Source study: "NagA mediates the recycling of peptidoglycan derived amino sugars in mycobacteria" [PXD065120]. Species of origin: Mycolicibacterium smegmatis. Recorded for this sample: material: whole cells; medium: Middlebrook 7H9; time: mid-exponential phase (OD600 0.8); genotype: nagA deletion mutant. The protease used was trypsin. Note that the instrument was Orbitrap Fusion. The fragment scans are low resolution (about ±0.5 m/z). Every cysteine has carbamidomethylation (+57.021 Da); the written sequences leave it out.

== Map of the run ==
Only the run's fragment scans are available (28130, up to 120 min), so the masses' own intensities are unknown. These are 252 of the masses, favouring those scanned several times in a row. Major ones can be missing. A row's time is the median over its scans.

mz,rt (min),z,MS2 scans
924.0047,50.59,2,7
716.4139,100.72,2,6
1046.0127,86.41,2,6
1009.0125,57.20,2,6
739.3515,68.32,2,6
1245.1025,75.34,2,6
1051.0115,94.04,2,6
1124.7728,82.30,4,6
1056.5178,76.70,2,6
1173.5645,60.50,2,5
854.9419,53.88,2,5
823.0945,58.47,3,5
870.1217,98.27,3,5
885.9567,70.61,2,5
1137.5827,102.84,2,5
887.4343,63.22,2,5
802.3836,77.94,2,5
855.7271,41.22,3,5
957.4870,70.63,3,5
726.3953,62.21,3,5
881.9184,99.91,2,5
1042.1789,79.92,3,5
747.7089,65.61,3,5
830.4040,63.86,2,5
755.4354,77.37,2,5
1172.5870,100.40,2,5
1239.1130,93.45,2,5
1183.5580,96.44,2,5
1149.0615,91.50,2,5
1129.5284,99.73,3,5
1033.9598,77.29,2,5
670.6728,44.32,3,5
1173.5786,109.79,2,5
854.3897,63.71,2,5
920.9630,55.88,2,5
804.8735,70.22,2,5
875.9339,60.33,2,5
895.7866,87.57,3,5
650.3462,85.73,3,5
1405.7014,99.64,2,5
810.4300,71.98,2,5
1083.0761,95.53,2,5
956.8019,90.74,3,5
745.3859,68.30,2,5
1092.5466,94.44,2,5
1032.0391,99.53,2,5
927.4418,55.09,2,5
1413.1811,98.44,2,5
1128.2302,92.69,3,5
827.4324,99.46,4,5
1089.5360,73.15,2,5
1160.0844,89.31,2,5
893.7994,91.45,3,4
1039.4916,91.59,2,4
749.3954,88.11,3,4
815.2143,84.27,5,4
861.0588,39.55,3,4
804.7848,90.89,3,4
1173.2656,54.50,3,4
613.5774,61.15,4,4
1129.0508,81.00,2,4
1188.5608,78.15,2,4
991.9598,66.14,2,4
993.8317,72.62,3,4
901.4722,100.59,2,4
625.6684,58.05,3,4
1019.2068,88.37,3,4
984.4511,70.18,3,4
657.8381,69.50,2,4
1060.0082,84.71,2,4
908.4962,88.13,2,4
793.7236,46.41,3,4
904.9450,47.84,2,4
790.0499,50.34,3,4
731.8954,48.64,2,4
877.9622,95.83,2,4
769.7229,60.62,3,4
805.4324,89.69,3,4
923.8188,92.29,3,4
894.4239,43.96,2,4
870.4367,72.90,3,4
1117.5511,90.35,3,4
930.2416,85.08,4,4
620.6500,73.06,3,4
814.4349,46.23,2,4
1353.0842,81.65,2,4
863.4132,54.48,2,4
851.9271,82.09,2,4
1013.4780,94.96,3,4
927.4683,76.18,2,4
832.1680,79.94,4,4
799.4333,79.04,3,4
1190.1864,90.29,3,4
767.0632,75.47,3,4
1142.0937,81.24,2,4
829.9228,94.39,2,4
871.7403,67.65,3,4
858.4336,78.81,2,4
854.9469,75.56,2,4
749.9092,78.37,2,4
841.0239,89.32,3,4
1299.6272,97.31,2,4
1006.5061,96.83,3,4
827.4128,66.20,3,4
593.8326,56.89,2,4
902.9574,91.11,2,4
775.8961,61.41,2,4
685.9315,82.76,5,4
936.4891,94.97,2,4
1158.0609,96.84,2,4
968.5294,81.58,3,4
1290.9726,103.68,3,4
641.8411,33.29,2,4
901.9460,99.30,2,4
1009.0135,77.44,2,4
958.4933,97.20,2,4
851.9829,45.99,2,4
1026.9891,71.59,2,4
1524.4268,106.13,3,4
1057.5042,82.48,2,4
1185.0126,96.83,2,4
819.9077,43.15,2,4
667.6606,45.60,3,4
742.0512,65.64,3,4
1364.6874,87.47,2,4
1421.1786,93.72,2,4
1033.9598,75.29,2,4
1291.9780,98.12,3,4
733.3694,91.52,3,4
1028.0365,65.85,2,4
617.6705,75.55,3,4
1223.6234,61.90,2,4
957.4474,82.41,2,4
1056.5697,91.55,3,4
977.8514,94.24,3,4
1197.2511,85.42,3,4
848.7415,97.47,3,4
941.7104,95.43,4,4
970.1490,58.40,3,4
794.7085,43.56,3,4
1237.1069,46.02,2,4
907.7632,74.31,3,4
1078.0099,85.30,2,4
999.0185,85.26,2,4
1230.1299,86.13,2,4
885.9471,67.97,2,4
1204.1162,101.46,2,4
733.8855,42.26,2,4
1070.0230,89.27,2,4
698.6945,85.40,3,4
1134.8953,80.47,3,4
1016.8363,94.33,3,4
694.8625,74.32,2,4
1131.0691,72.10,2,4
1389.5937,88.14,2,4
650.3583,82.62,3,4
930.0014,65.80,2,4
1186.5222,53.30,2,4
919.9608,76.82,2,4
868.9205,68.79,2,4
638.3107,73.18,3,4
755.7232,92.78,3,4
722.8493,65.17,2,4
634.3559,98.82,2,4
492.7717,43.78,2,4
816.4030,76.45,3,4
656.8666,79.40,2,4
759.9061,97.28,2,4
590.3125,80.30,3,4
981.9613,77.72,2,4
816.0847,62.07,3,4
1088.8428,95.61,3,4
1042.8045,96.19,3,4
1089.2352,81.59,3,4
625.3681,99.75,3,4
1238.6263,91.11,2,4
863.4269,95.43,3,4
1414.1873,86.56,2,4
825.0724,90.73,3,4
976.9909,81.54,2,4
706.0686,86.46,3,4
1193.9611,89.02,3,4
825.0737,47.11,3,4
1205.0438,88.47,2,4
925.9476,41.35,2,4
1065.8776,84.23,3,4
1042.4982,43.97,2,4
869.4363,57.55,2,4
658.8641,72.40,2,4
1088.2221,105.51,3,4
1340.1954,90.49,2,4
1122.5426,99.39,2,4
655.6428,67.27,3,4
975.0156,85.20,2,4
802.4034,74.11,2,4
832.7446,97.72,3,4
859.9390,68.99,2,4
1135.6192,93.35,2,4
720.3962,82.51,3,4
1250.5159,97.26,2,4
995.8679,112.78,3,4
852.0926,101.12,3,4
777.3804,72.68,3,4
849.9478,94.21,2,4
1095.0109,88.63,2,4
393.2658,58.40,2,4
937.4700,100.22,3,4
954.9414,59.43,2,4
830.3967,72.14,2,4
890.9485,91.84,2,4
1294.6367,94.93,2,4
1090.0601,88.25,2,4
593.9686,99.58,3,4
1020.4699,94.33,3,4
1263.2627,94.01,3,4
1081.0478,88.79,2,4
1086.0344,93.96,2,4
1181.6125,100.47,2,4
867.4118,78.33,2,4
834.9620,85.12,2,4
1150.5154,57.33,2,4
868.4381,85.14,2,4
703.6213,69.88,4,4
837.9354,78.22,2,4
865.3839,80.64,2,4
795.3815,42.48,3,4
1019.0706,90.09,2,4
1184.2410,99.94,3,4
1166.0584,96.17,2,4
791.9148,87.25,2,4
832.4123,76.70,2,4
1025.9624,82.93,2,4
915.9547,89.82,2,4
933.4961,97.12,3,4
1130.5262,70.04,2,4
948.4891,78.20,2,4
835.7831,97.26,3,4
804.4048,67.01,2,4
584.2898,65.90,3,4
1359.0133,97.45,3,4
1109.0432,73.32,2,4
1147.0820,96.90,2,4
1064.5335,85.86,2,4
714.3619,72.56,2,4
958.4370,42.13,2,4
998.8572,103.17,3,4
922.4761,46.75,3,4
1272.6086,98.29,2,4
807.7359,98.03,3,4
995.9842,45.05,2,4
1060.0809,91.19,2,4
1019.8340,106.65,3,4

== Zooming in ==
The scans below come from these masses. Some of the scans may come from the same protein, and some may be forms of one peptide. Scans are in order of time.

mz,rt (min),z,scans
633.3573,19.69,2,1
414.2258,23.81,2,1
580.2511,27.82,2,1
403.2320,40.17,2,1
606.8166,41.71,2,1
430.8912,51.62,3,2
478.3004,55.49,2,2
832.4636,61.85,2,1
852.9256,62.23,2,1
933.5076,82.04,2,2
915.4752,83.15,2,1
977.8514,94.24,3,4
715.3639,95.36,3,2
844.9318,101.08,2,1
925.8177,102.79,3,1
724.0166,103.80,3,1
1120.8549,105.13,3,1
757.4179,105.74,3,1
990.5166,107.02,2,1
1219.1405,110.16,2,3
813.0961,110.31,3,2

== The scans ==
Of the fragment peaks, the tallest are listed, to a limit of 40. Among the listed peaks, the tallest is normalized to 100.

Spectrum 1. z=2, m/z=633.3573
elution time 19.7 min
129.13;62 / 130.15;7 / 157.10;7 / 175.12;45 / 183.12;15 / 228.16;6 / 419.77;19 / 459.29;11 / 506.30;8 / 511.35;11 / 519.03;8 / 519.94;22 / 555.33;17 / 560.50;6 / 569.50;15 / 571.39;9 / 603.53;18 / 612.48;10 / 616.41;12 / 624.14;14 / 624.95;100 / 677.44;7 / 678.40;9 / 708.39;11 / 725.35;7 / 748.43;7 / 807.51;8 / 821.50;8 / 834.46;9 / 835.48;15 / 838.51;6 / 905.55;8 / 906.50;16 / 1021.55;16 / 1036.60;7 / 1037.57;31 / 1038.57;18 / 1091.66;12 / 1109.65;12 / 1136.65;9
Shortlist:
  KVAELHEQRR (confidence 0.99)
From: [NADP+] succinate-semialdehyde dehydrogenase (MSMEG_6452, A0R678)
Fragment annotation:
mz,ion
157.10,y(1)-18
175.12,y(1)
228.16,b(2)
419.77,y(6)^2
459.29,y(3)
519.94,y(8)^2
560.50,y(9)-18^2
569.50,y(9)^2
571.39,y(4)-17
624.14,precursor-18^2
678.40,b(6)
708.39,y(5)-17
725.35,y(5)
807.51,b(7)
821.50,y(6)-17
838.51,y(6)
1021.55,y(8)-17
1038.57,y(8)
1091.66,b(9)

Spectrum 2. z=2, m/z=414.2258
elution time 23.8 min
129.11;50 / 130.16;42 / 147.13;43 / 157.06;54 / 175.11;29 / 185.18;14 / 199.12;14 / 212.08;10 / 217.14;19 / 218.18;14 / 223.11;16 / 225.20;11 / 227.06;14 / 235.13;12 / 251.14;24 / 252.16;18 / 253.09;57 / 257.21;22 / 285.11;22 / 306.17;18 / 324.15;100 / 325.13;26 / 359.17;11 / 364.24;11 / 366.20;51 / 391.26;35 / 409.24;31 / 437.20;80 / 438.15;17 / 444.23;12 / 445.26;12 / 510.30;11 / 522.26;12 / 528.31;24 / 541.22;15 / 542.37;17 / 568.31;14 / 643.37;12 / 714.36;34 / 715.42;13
Shortlist:
  LADHLMK (confidence 0.99)
From: Iron-containing redox enzyme family protein (MSMEG_1773, A0QTA7)
Fragment annotation:
mz,ion
129.11,y(1)-18
147.13,y(1)
157.06,a(2)
185.18,b(2)
391.26,y(3)
437.20,b(4)
438.15,b(4) isotope
528.31,y(4)
643.37,y(5)
714.36,y(6)
715.42,y(6) isotope

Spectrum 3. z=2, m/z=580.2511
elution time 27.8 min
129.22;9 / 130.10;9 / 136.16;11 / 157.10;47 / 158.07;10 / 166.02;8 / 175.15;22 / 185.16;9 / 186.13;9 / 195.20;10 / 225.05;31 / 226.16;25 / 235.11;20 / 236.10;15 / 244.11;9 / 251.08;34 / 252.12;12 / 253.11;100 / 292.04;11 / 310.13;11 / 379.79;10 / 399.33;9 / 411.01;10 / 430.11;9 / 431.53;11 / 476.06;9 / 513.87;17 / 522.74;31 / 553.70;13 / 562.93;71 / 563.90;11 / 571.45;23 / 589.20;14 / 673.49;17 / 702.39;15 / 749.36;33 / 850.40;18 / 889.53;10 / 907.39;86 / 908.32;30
Shortlist:
  DHGTWEQMR (confidence 0.99)
From: Iron-containing redox enzyme family protein (MSMEG_1773, A0QTA7)
Fragment annotation:
mz,ion
157.10,y(1)-18
175.15,y(1)
225.05,a(2)
235.11,b(2)-18
253.11,b(2)
292.04,b(3)-18
310.13,b(3)
522.74,y(8)^2
571.45,precursor-18^2
749.36,y(5)
850.40,y(6)
907.39,y(7)
908.32,y(7) isotope

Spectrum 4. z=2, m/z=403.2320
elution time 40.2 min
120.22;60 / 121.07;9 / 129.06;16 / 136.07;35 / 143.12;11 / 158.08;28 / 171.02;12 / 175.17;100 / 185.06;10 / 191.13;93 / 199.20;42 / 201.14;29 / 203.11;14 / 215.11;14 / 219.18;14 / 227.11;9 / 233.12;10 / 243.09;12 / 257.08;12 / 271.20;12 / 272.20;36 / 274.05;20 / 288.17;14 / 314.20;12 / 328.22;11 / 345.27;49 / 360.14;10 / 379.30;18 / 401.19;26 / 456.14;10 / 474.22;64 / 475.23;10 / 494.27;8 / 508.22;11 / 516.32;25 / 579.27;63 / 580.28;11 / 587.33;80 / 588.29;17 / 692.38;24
Shortlist:
  AFLEAVR (confidence 0.99)
From: Iron-containing redox enzyme family protein (MSMEG_1773, A0QTA7)
Fragment annotation:
mz,ion
120.22,imm. F
158.08,y(1)-17
175.17,y(1)
191.13,a(2)
201.14,b(2)-18
219.18,b(2)
314.20,b(3)-18
328.22,y(3)-17
345.27,y(3)
474.22,y(4)
475.23,y(4) isotope
587.33,y(5)
588.29,y(5) isotope

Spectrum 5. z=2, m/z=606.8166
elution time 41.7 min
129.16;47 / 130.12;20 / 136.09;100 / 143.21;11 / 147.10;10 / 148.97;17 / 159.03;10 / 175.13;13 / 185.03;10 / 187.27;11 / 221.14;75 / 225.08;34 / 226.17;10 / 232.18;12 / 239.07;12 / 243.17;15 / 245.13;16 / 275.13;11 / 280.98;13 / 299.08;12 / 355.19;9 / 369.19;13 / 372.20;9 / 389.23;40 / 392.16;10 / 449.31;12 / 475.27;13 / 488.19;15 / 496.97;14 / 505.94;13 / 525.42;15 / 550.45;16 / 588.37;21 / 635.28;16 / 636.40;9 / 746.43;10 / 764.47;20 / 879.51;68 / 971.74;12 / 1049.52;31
Shortlist:
  YGIDEFVNKK (confidence 0.99)
From: [NADP+] succinate-semialdehyde dehydrogenase (MSMEG_6452, A0R678)
Fragment annotation:
mz,ion
129.16,y(1)-18
147.10,y(1)
221.14,b(2)
275.13,y(2)
372.20,y(3)-17
389.23,y(3)
449.31,b(4)
488.19,y(4)
496.97,y(8)^2
635.28,y(5)
746.43,y(6)-18
764.47,y(6)
879.51,y(7)
1049.52,y(9)

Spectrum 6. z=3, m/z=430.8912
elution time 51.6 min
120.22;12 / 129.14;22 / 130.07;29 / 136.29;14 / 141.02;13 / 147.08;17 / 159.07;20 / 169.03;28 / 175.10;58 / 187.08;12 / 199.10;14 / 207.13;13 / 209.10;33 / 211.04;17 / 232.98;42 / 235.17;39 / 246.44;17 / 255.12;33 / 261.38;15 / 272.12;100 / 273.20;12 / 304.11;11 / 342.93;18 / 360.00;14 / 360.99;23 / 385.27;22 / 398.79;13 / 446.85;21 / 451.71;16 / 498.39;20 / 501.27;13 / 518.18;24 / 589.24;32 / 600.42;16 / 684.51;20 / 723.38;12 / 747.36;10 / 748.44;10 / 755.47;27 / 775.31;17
Shortlist:
  EGDPHAWLIPR (confidence 0.99)
From: Iron-containing redox enzyme family protein (MSMEG_1773, A0QTA7)
Fragment annotation:
mz,ion
159.07,imm. W
169.03,b(2)-18
175.10,y(1)
187.08,b(2)
255.12,y(2)-17
272.12,y(2)
304.11,b(6)^2
342.93,y(5)^2
385.27,y(3)
446.85,y(7)^2
498.39,y(4)
501.27,b(9)-18^2
518.18,b(5)-18
589.24,b(6)-18
684.51,y(5)
755.47,y(6)
775.31,b(7)-18

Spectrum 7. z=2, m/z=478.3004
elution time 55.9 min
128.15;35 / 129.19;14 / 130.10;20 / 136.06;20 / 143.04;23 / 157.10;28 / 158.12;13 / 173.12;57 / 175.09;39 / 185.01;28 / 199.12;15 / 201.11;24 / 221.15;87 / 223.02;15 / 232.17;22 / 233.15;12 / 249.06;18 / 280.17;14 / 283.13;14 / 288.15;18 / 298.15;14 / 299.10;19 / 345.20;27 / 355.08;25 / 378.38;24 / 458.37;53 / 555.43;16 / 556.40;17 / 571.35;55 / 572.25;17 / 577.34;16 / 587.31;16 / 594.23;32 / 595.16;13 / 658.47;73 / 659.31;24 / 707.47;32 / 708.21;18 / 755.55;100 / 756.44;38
Shortlist:
  VTPSILLGR (confidence 0.99)
From: Carbonic anhydrase (cynT, A0R566)
Fragment annotation:
mz,ion
157.10,y(1)-18
173.12,a(2)
175.09,y(1)
201.11,b(2)
232.17,y(2)
280.17,b(3)-18
298.15,b(3)
345.20,y(3)
378.38,y(7)^2
458.37,y(4)
571.35,y(5)
572.25,y(5) isotope
658.47,y(6)
659.31,y(6) isotope
755.55,y(7)
756.44,y(7) isotope

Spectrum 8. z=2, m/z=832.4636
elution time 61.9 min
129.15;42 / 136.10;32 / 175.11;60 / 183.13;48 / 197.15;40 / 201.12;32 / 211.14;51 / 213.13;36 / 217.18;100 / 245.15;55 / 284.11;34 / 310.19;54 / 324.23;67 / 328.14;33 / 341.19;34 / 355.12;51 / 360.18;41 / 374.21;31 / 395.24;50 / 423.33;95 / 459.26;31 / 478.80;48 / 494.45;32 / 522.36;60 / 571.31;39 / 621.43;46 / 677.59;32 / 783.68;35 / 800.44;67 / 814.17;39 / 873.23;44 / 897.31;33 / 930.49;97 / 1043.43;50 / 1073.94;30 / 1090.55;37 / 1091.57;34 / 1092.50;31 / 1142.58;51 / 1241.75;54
Shortlist:
  VPLIVVLGHDSCGAVK (confidence 0.99)
From: Carbonic anhydrase (cynT, A0R566)
Fragment annotation:
mz,ion
129.15,y(1)-18
197.15,b(2)
310.19,b(3)
374.21,y(4)
423.33,b(4)
522.36,b(5)
621.43,b(6) or y(6)
873.23,y(8)
930.49,y(9)
1043.43,y(10)
1142.58,y(11)
1241.75,y(12)

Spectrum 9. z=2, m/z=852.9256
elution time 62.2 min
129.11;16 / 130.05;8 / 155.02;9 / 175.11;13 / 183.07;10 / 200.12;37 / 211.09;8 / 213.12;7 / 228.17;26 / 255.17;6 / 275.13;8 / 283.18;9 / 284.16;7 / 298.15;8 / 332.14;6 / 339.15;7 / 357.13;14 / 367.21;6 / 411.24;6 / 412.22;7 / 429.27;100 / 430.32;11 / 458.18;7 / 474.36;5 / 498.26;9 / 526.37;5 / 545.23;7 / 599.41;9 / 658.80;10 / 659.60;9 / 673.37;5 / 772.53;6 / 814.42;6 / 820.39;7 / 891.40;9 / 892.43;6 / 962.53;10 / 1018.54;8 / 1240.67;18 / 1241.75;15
Shortlist:
  NLETGDIAYEGIPGQK (confidence 0.99)
From: D-threitol-binding protein (thpA, A0QYB5)
Fragment annotation:
mz,ion
129.11,y(1)-18
200.12,a(2)
211.09,b(2)-17
228.17,b(2)
275.13,y(2)
332.14,y(3)
339.15,b(3)-18
357.13,b(3)
411.24,y(4)-18
412.22,y(4)-17
429.27,y(4)
430.32,y(4) isotope
458.18,b(4)
498.26,b(5)-17
599.41,y(6)
814.42,b(8)
891.40,y(8)
892.43,y(8) isotope
962.53,y(9)

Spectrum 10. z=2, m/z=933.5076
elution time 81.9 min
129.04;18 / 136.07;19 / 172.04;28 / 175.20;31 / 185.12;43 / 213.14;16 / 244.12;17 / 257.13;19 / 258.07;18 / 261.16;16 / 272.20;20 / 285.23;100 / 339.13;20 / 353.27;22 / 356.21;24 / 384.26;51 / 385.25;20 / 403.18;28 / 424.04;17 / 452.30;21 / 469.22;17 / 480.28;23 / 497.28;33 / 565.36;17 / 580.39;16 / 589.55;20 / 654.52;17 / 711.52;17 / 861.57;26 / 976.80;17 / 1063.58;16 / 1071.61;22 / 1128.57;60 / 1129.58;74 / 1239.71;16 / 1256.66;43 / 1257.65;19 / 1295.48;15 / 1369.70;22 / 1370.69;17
Shortlist:
  GNIVILQGPLGQSGELDR (confidence 0.99)
From: D-threitol-binding protein (thpA, A0QYB5)
Fragment annotation:
mz,ion
172.04,b(2)
175.20,y(1)
257.13,a(3)
272.20,y(2)-18
285.23,b(3)
356.21,a(4)
384.26,b(4)
403.18,y(3)
480.28,b(5)-17
497.28,b(5)
861.57,y(8)
1071.61,y(10)
1128.57,y(11)
1239.71,y(12)-17
1256.66,y(12)
1257.65,y(12) isotope
1369.70,y(13)
1370.69,y(13) isotope

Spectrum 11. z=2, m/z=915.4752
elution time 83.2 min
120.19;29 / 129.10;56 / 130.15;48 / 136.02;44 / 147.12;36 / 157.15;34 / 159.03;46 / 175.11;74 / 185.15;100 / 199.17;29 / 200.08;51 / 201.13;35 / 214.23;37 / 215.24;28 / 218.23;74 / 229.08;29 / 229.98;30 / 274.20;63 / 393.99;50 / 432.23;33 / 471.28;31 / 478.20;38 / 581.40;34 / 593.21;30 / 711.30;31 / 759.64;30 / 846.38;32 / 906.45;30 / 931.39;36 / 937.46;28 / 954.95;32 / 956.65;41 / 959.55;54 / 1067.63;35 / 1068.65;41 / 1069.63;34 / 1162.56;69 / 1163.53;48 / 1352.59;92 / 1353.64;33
Shortlist:
  RFIVNESIYDDFLAK (confidence 0.99)
From: [NADP+] succinate-semialdehyde dehydrogenase (MSMEG_6452, A0R678)
Fragment annotation:
mz,ion
120.19,imm. F
129.10,a(1)
136.02,imm. Y
147.12,y(1)
200.08,y(2)-18
218.23,y(2)
478.20,y(4)
593.21,y(5)
759.64,b(6)
846.38,b(7)
906.45,precursor-18^2
959.55,b(8)
1352.59,b(11)
1353.64,b(11) isotope

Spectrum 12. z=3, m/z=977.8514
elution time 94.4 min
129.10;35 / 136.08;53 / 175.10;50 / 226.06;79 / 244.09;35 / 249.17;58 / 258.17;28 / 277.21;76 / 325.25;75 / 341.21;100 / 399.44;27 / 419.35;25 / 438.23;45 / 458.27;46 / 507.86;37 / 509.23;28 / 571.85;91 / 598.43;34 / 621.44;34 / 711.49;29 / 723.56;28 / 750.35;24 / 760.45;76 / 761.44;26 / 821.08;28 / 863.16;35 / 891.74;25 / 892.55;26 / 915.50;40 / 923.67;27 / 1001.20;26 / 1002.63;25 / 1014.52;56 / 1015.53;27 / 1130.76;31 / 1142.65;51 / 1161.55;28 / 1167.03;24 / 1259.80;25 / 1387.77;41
Shortlist:
  VADKIEAGMVFVNAVGAEGAELPFGGVKR (confidence 0.90)
From: [NADP+] succinate-semialdehyde dehydrogenase (MSMEG_6452, A0R678)
Fragment annotation:
mz,ion
175.10,y(1)
258.17,a(3)
458.27,b(9)^2
507.86,b(10)^2
509.23,b(5)-18
723.56,b(14)^2
760.45,y(7)
761.44,y(7) isotope
892.55,b(18)-18^2
915.50,b(9)
1002.63,y(9)
1014.52,b(10)
1015.53,b(10) isotope
1130.76,y(11)
1161.55,b(11)
1259.80,y(25)^2 or y(12)
1387.77,y(14)

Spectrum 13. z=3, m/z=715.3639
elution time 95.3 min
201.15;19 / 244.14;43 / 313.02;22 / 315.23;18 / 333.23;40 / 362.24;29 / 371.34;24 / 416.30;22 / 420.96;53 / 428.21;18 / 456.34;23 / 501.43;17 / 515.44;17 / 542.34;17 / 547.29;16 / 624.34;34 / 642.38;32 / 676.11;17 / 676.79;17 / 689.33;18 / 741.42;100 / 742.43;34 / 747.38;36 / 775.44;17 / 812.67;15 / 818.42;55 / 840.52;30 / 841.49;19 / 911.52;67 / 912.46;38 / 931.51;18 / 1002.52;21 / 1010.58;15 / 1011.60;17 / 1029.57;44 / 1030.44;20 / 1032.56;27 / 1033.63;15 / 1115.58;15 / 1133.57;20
Shortlist:
  EAFGHFPSGVIAIAAEVDGTR (confidence 0.99)
From: NADH-fmn oxidoreductase (MSMEG_0415, A0QPJ0)
Fragment annotation:
mz,ion
201.15,b(2)
315.23,y(3)-18
333.23,y(3)
515.44,b(10)^2
542.34,b(5)
547.29,y(5)
689.33,b(6)
747.38,y(7)
818.42,y(8)
931.51,y(9)
1002.52,y(10)
1029.57,b(10)
1030.44,b(10) isotope
1115.58,y(11)

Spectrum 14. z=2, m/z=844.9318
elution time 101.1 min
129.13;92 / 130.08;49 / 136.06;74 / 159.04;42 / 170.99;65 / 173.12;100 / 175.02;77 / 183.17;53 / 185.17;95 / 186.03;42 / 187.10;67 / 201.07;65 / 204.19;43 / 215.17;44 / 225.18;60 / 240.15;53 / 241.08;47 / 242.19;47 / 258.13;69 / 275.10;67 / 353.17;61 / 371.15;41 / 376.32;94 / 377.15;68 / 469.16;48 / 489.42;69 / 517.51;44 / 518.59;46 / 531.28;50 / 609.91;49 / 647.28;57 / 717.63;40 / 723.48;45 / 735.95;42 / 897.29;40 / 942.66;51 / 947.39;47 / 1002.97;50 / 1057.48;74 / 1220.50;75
Shortlist:
  IGVTVYDMSSFITAGK (confidence 0.99)
From: D-threitol-binding protein (thpA, A0QYB5)
Fragment annotation:
mz,ion
129.13,y(1)-18
136.06,imm. Y
170.99,b(2)
204.19,y(2)
242.19,a(3)
275.10,y(3)
353.17,b(4)-18
371.15,b(4)
376.32,y(4)
489.42,y(5)
723.48,y(7)

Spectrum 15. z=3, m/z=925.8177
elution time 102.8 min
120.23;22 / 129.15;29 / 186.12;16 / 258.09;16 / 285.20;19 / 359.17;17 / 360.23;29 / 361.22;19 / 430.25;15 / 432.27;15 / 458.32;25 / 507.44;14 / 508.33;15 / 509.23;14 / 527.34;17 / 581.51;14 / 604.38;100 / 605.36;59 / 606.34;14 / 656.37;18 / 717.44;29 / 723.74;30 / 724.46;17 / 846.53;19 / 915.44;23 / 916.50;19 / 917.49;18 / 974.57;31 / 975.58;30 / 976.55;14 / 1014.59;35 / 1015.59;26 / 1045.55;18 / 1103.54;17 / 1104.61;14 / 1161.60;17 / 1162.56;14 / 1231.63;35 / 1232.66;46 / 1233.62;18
Compared with scan 12, this peptide measures about 156.10 Da lighter. Recurring here: scan 12's b(9), b(9)^2, b(10), b(11) and b(14)^2. Moved by the same mass: scan 12's y(7) to 604.38 (y(6) here), y(9) to 846.53 (y(8) here), y(11) to 974.57 (y(10) here), y(14) to 1231.63 (y(13) here).
Shortlist:
  VADKIEAGMVFVNAVGAEGAELPFGGVK (confidence 0.99)
From: [NADP+] succinate-semialdehyde dehydrogenase (MSMEG_6452, A0R678)
Fragment annotation:
mz,ion
120.23,imm. F
129.15,y(1)-18
258.09,a(3)
285.20,y(3)-18
359.17,y(7)^2
360.23,y(4)
458.32,b(9)^2
507.44,y(5)
527.34,b(5)
581.51,b(11)^2
604.38,y(6)
656.37,b(6)
717.44,y(7)
723.74,b(14)^2
846.53,y(8)
915.44,b(9)
917.49,y(9)
974.57,y(10)
1014.59,b(10)
1015.59,b(10) isotope
1103.54,y(11)
1104.61,y(11) isotope
1161.60,b(11)
1162.56,b(11) isotope
1231.63,y(13)
1232.66,a(12)

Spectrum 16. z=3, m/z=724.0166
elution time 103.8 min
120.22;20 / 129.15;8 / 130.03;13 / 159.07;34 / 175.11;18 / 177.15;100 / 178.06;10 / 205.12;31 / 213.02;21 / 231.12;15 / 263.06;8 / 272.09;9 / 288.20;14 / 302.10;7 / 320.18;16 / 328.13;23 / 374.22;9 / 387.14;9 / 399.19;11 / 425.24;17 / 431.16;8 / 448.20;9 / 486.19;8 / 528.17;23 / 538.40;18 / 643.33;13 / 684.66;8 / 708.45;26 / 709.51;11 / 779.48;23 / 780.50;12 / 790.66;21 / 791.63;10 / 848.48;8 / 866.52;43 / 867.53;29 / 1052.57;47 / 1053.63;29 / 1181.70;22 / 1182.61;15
Shortlist:
  GFDGVDPDWEWSAGLLHLR (confidence 0.99)
From: Iron-containing redox enzyme family protein (MSMEG_1773, A0QTA7)
Fragment annotation:
mz,ion
120.22,imm. F
159.07,imm. W
175.11,y(1)
177.15,a(2)
205.12,b(2)
288.20,y(2)
302.10,b(3)-18
320.18,b(3)
425.24,y(3)
448.20,a(5)
486.19,b(9)-18^2
538.40,y(4)
684.66,y(11)^2
708.45,y(6)
709.51,y(6) isotope
779.48,y(7)
780.50,y(7) isotope
790.66,y(13)^2
866.52,y(8)
867.53,y(8) isotope
1052.57,y(9)
1053.63,y(9) isotope
1181.70,y(10)
1182.61,y(10) isotope

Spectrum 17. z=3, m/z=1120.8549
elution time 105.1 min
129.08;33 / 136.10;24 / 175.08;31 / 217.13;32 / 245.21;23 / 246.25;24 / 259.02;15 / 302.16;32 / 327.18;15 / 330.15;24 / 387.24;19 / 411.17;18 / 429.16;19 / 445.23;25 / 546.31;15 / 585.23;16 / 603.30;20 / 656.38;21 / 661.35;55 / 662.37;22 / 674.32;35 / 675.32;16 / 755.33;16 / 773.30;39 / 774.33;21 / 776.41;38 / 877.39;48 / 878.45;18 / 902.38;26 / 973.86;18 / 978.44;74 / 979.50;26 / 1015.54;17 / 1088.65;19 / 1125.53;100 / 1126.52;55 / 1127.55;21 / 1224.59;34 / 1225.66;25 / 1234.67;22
Shortlist:
  AGSEEEAVQIANDTPFGLGSYVFTTDSEQAAR (confidence 0.90)
From: [NADP+] succinate-semialdehyde dehydrogenase (MSMEG_6452, A0R678)
Fragment annotation:
mz,ion
129.08,b(2)
136.10,imm. Y
175.08,y(1)
246.25,y(2)
302.16,b(6)^2
327.18,b(4)-18
387.24,b(8)^2
445.23,y(4)
585.23,b(6)-18
603.30,b(6)
661.35,y(6)
662.37,y(6) isotope
674.32,b(7)
675.32,b(7) isotope
755.33,b(8)-18
773.30,b(8)
774.33,b(8) isotope
776.41,y(7)
877.39,y(8)
878.45,y(8) isotope
973.86,y(18)^2
978.44,y(9)
979.50,y(9) isotope
1125.53,y(10)
1126.52,y(10) isotope
1224.59,y(11)
1225.66,y(11) isotope

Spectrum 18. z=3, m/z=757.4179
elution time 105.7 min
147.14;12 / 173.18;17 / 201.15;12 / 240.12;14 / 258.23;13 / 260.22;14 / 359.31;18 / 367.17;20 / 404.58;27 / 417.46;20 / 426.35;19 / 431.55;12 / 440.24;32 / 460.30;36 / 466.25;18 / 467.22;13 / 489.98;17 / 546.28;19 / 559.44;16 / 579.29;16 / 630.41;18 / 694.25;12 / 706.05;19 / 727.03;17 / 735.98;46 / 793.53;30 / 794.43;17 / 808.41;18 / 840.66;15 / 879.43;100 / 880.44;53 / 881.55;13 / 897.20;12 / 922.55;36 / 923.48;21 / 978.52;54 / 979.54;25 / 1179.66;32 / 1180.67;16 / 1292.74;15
Shortlist:
  TAGHVIDNAVLGSIEYAVTVLK (confidence 0.99)
From: Carbonic anhydrase (cynT, A0R566)
Fragment annotation:
mz,ion
147.14,y(1)
173.18,b(2)
260.22,y(2)
359.31,y(3)
367.17,b(4)
404.58,b(8)^2
440.24,b(9)^2
460.30,y(4)
466.25,b(5)
489.98,b(10)^2
546.28,b(11)^2
559.44,y(5)
579.29,b(6)
630.41,y(6)
694.25,b(7) or y(20)-18^3
793.53,y(7)
794.43,y(7) isotope
808.41,b(8)
879.43,b(9)
880.44,b(9) isotope
897.20,b(18)-18^2
922.55,y(8)
923.48,y(8) isotope
978.52,b(10)
979.54,b(10) isotope
1179.66,y(11)
1180.67,y(11) isotope
1292.74,y(12)

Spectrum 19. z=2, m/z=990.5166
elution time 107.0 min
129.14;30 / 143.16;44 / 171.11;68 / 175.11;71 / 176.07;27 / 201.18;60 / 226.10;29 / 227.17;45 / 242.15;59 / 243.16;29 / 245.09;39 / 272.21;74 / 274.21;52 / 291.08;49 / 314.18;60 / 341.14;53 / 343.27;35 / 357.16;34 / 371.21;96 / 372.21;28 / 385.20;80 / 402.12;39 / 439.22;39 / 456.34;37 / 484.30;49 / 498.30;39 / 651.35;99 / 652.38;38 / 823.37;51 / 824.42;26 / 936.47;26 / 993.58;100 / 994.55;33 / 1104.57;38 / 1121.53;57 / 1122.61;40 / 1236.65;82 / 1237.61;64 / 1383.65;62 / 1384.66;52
Shortlist:
  VAAEILFDQGLGDMFVVR (confidence 0.99)
From: Carbonic anhydrase (cynT, A0R566)
Fragment annotation:
mz,ion
143.16,a(2)
171.11,b(2)
175.11,y(1)
242.15,b(3)
274.21,y(2)
371.21,b(4)
372.21,b(4) isotope
484.30,b(5)
651.35,y(5)
652.38,y(5) isotope
823.37,y(7)
824.42,y(7) isotope
936.47,y(8)
993.58,y(9)
994.55,y(9) isotope
1121.53,y(10)
1122.61,y(10) isotope
1236.65,y(11)
1237.61,y(11) isotope
1383.65,y(12)
1384.66,y(12) isotope

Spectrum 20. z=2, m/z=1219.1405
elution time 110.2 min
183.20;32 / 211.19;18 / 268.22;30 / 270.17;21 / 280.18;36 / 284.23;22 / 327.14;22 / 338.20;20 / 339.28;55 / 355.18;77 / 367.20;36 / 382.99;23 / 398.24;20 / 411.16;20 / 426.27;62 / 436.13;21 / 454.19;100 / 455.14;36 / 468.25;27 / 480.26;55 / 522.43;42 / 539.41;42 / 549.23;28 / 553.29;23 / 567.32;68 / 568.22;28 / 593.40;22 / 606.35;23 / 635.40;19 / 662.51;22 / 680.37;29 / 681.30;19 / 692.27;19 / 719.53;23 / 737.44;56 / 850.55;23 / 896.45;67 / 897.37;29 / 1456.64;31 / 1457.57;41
Shortlist:
  SPIGVLLGIMPWNYPYYQVAR (confidence 0.90)
From: [NADP+] succinate-semialdehyde dehydrogenase (MSMEG_6452, A0R678)
Fragment annotation:
mz,ion
270.17,a(3)
280.18,b(3)-18
327.14,a(4) or y(3)-18
338.20,b(4)-17
355.18,b(4)
426.27,a(5)
436.13,b(5)-18
454.19,b(5)
455.14,b(5) isotope
549.23,b(6)-18
567.32,b(6)
568.22,b(6) isotope
662.51,b(7)-18
680.37,b(7)
719.53,b(8)-18
737.44,b(8)
850.55,b(9)
896.45,y(7)
897.37,y(7) isotope
1456.64,y(11)

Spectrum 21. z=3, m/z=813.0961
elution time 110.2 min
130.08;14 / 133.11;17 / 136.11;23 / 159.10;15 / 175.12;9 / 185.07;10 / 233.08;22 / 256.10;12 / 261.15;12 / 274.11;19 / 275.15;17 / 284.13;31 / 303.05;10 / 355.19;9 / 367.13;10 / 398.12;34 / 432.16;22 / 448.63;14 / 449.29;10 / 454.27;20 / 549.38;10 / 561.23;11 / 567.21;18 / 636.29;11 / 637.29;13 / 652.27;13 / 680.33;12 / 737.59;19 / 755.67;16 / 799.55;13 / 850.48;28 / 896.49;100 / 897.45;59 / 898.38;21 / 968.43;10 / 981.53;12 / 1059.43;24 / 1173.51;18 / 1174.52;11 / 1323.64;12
Same neutral mass as scan 20, in a different charge state and at about the same time. Recurring here: scan 20's b(4), b(5), b(6), b(8), b(9) and y(7).
Shortlist:
  SPIGVLLGIMPWNYPYYQVAR (confidence 0.99)
From: [NADP+] succinate-semialdehyde dehydrogenase (MSMEG_6452, A0R678)
Fragment annotation:
mz,ion
136.11,imm. Y
159.10,imm. W
175.12,y(1)
185.07,b(2)
284.13,b(6)^2
355.19,b(4)
448.63,y(7)^2
454.27,b(5)
549.38,b(6)-18
567.21,b(6)
636.29,y(5)
680.33,b(7) or y(10)^2
737.59,b(8)
799.55,y(6)
850.48,b(9)
896.49,y(7)
897.45,y(7) isotope
981.53,b(10)
1059.43,y(8)
1173.51,y(9)
1174.52,y(9) isotope

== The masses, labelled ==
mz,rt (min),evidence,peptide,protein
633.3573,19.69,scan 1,KVAELHEQRR,[NADP+] succinate-semialdehyde dehydrogenase (A0R678)
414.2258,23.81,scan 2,LADHLMK,Iron-containing redox enzyme family protein (A0QTA7)
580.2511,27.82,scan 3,DHGTWEQMR,Iron-containing redox enzyme family protein (A0QTA7)
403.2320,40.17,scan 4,AFLEAVR,Iron-containing redox enzyme family protein (A0QTA7)
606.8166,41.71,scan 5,YGIDEFVNKK,[NADP+] succinate-semialdehyde dehydrogenase (A0R678)
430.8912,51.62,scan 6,EGDPHAWLIPR,Iron-containing redox enzyme family protein (A0QTA7)
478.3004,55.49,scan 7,VTPSILLGR,cynT
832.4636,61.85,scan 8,VPLIVVLGHDSCGAVK,cynT
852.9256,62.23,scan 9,NLETGDIAYEGIPGQK,thpA
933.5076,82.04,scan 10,GNIVILQGPLGQSGELDR,thpA
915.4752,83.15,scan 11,RFIVNESIYDDFLAK,[NADP+] succinate-semialdehyde dehydrogenase (A0R678)
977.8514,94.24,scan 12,VADKIEAGMVFVNAVGAEGAELPFGGVKR,[NADP+] succinate-semialdehyde dehydrogenase (A0R678)
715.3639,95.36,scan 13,EAFGHFPSGVIAIAAEVDGTR,NADH-fmn oxidoreductase (A0QPJ0)
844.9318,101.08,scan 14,IGVTVYDMSSFITAGK,thpA
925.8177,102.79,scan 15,VADKIEAGMVFVNAVGAEGAELPFGGVK,[NADP+] succinate-semialdehyde dehydrogenase (A0R678)
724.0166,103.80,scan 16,GFDGVDPDWEWSAGLLHLR,Iron-containing redox enzyme family protein (A0QTA7)
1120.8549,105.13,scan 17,AGSEEEAVQIANDTPFGLGSYVFTTDSEQAAR,[NADP+] succinate-semialdehyde dehydrogenase (A0R678)
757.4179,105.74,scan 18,TAGHVIDNAVLGSIEYAVTVLK,cynT
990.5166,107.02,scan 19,VAAEILFDQGLGDMFVVR,cynT
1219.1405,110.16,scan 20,SPIGVLLGIMPWNYPYYQVAR,[NADP+] succinate-semialdehyde dehydrogenase (A0R678)
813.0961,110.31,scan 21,SPIGVLLGIMPWNYPYYQVAR,[NADP+] succinate-semialdehyde dehydrogenase (A0R678)

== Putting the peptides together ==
- Scans 1, 5, 11, 12, 15, 17, 20 and 21: 7 peptides of [NADP+] succinate-semialdehyde dehydrogenase (MSMEG_6452, A0R678). These scans cover residues 57-66, 125-145, 273-287, 365-425 and 435-444 of its 450 residues.
- Scans 2, 3, 4, 6 and 16: 5 peptides of Iron-containing redox enzyme family protein (MSMEG_1773, A0QTA7). These scans cover residues 67-85, 91-97, 132-140, 153-163 and 319-325 of its 340 residues.
- Scans 7, 8, 18 and 19: 4 peptides of Carbonic anhydrase (cynT, A0R566). These scans cover residues 56-111 and 134-142 of its 206 residues.
- Scans 9, 10 and 14: 3 peptides of D-threitol-binding protein (thpA, A0QYB5). These scans cover residues 37-52, 156-173 and 332-347 of its 349 residues.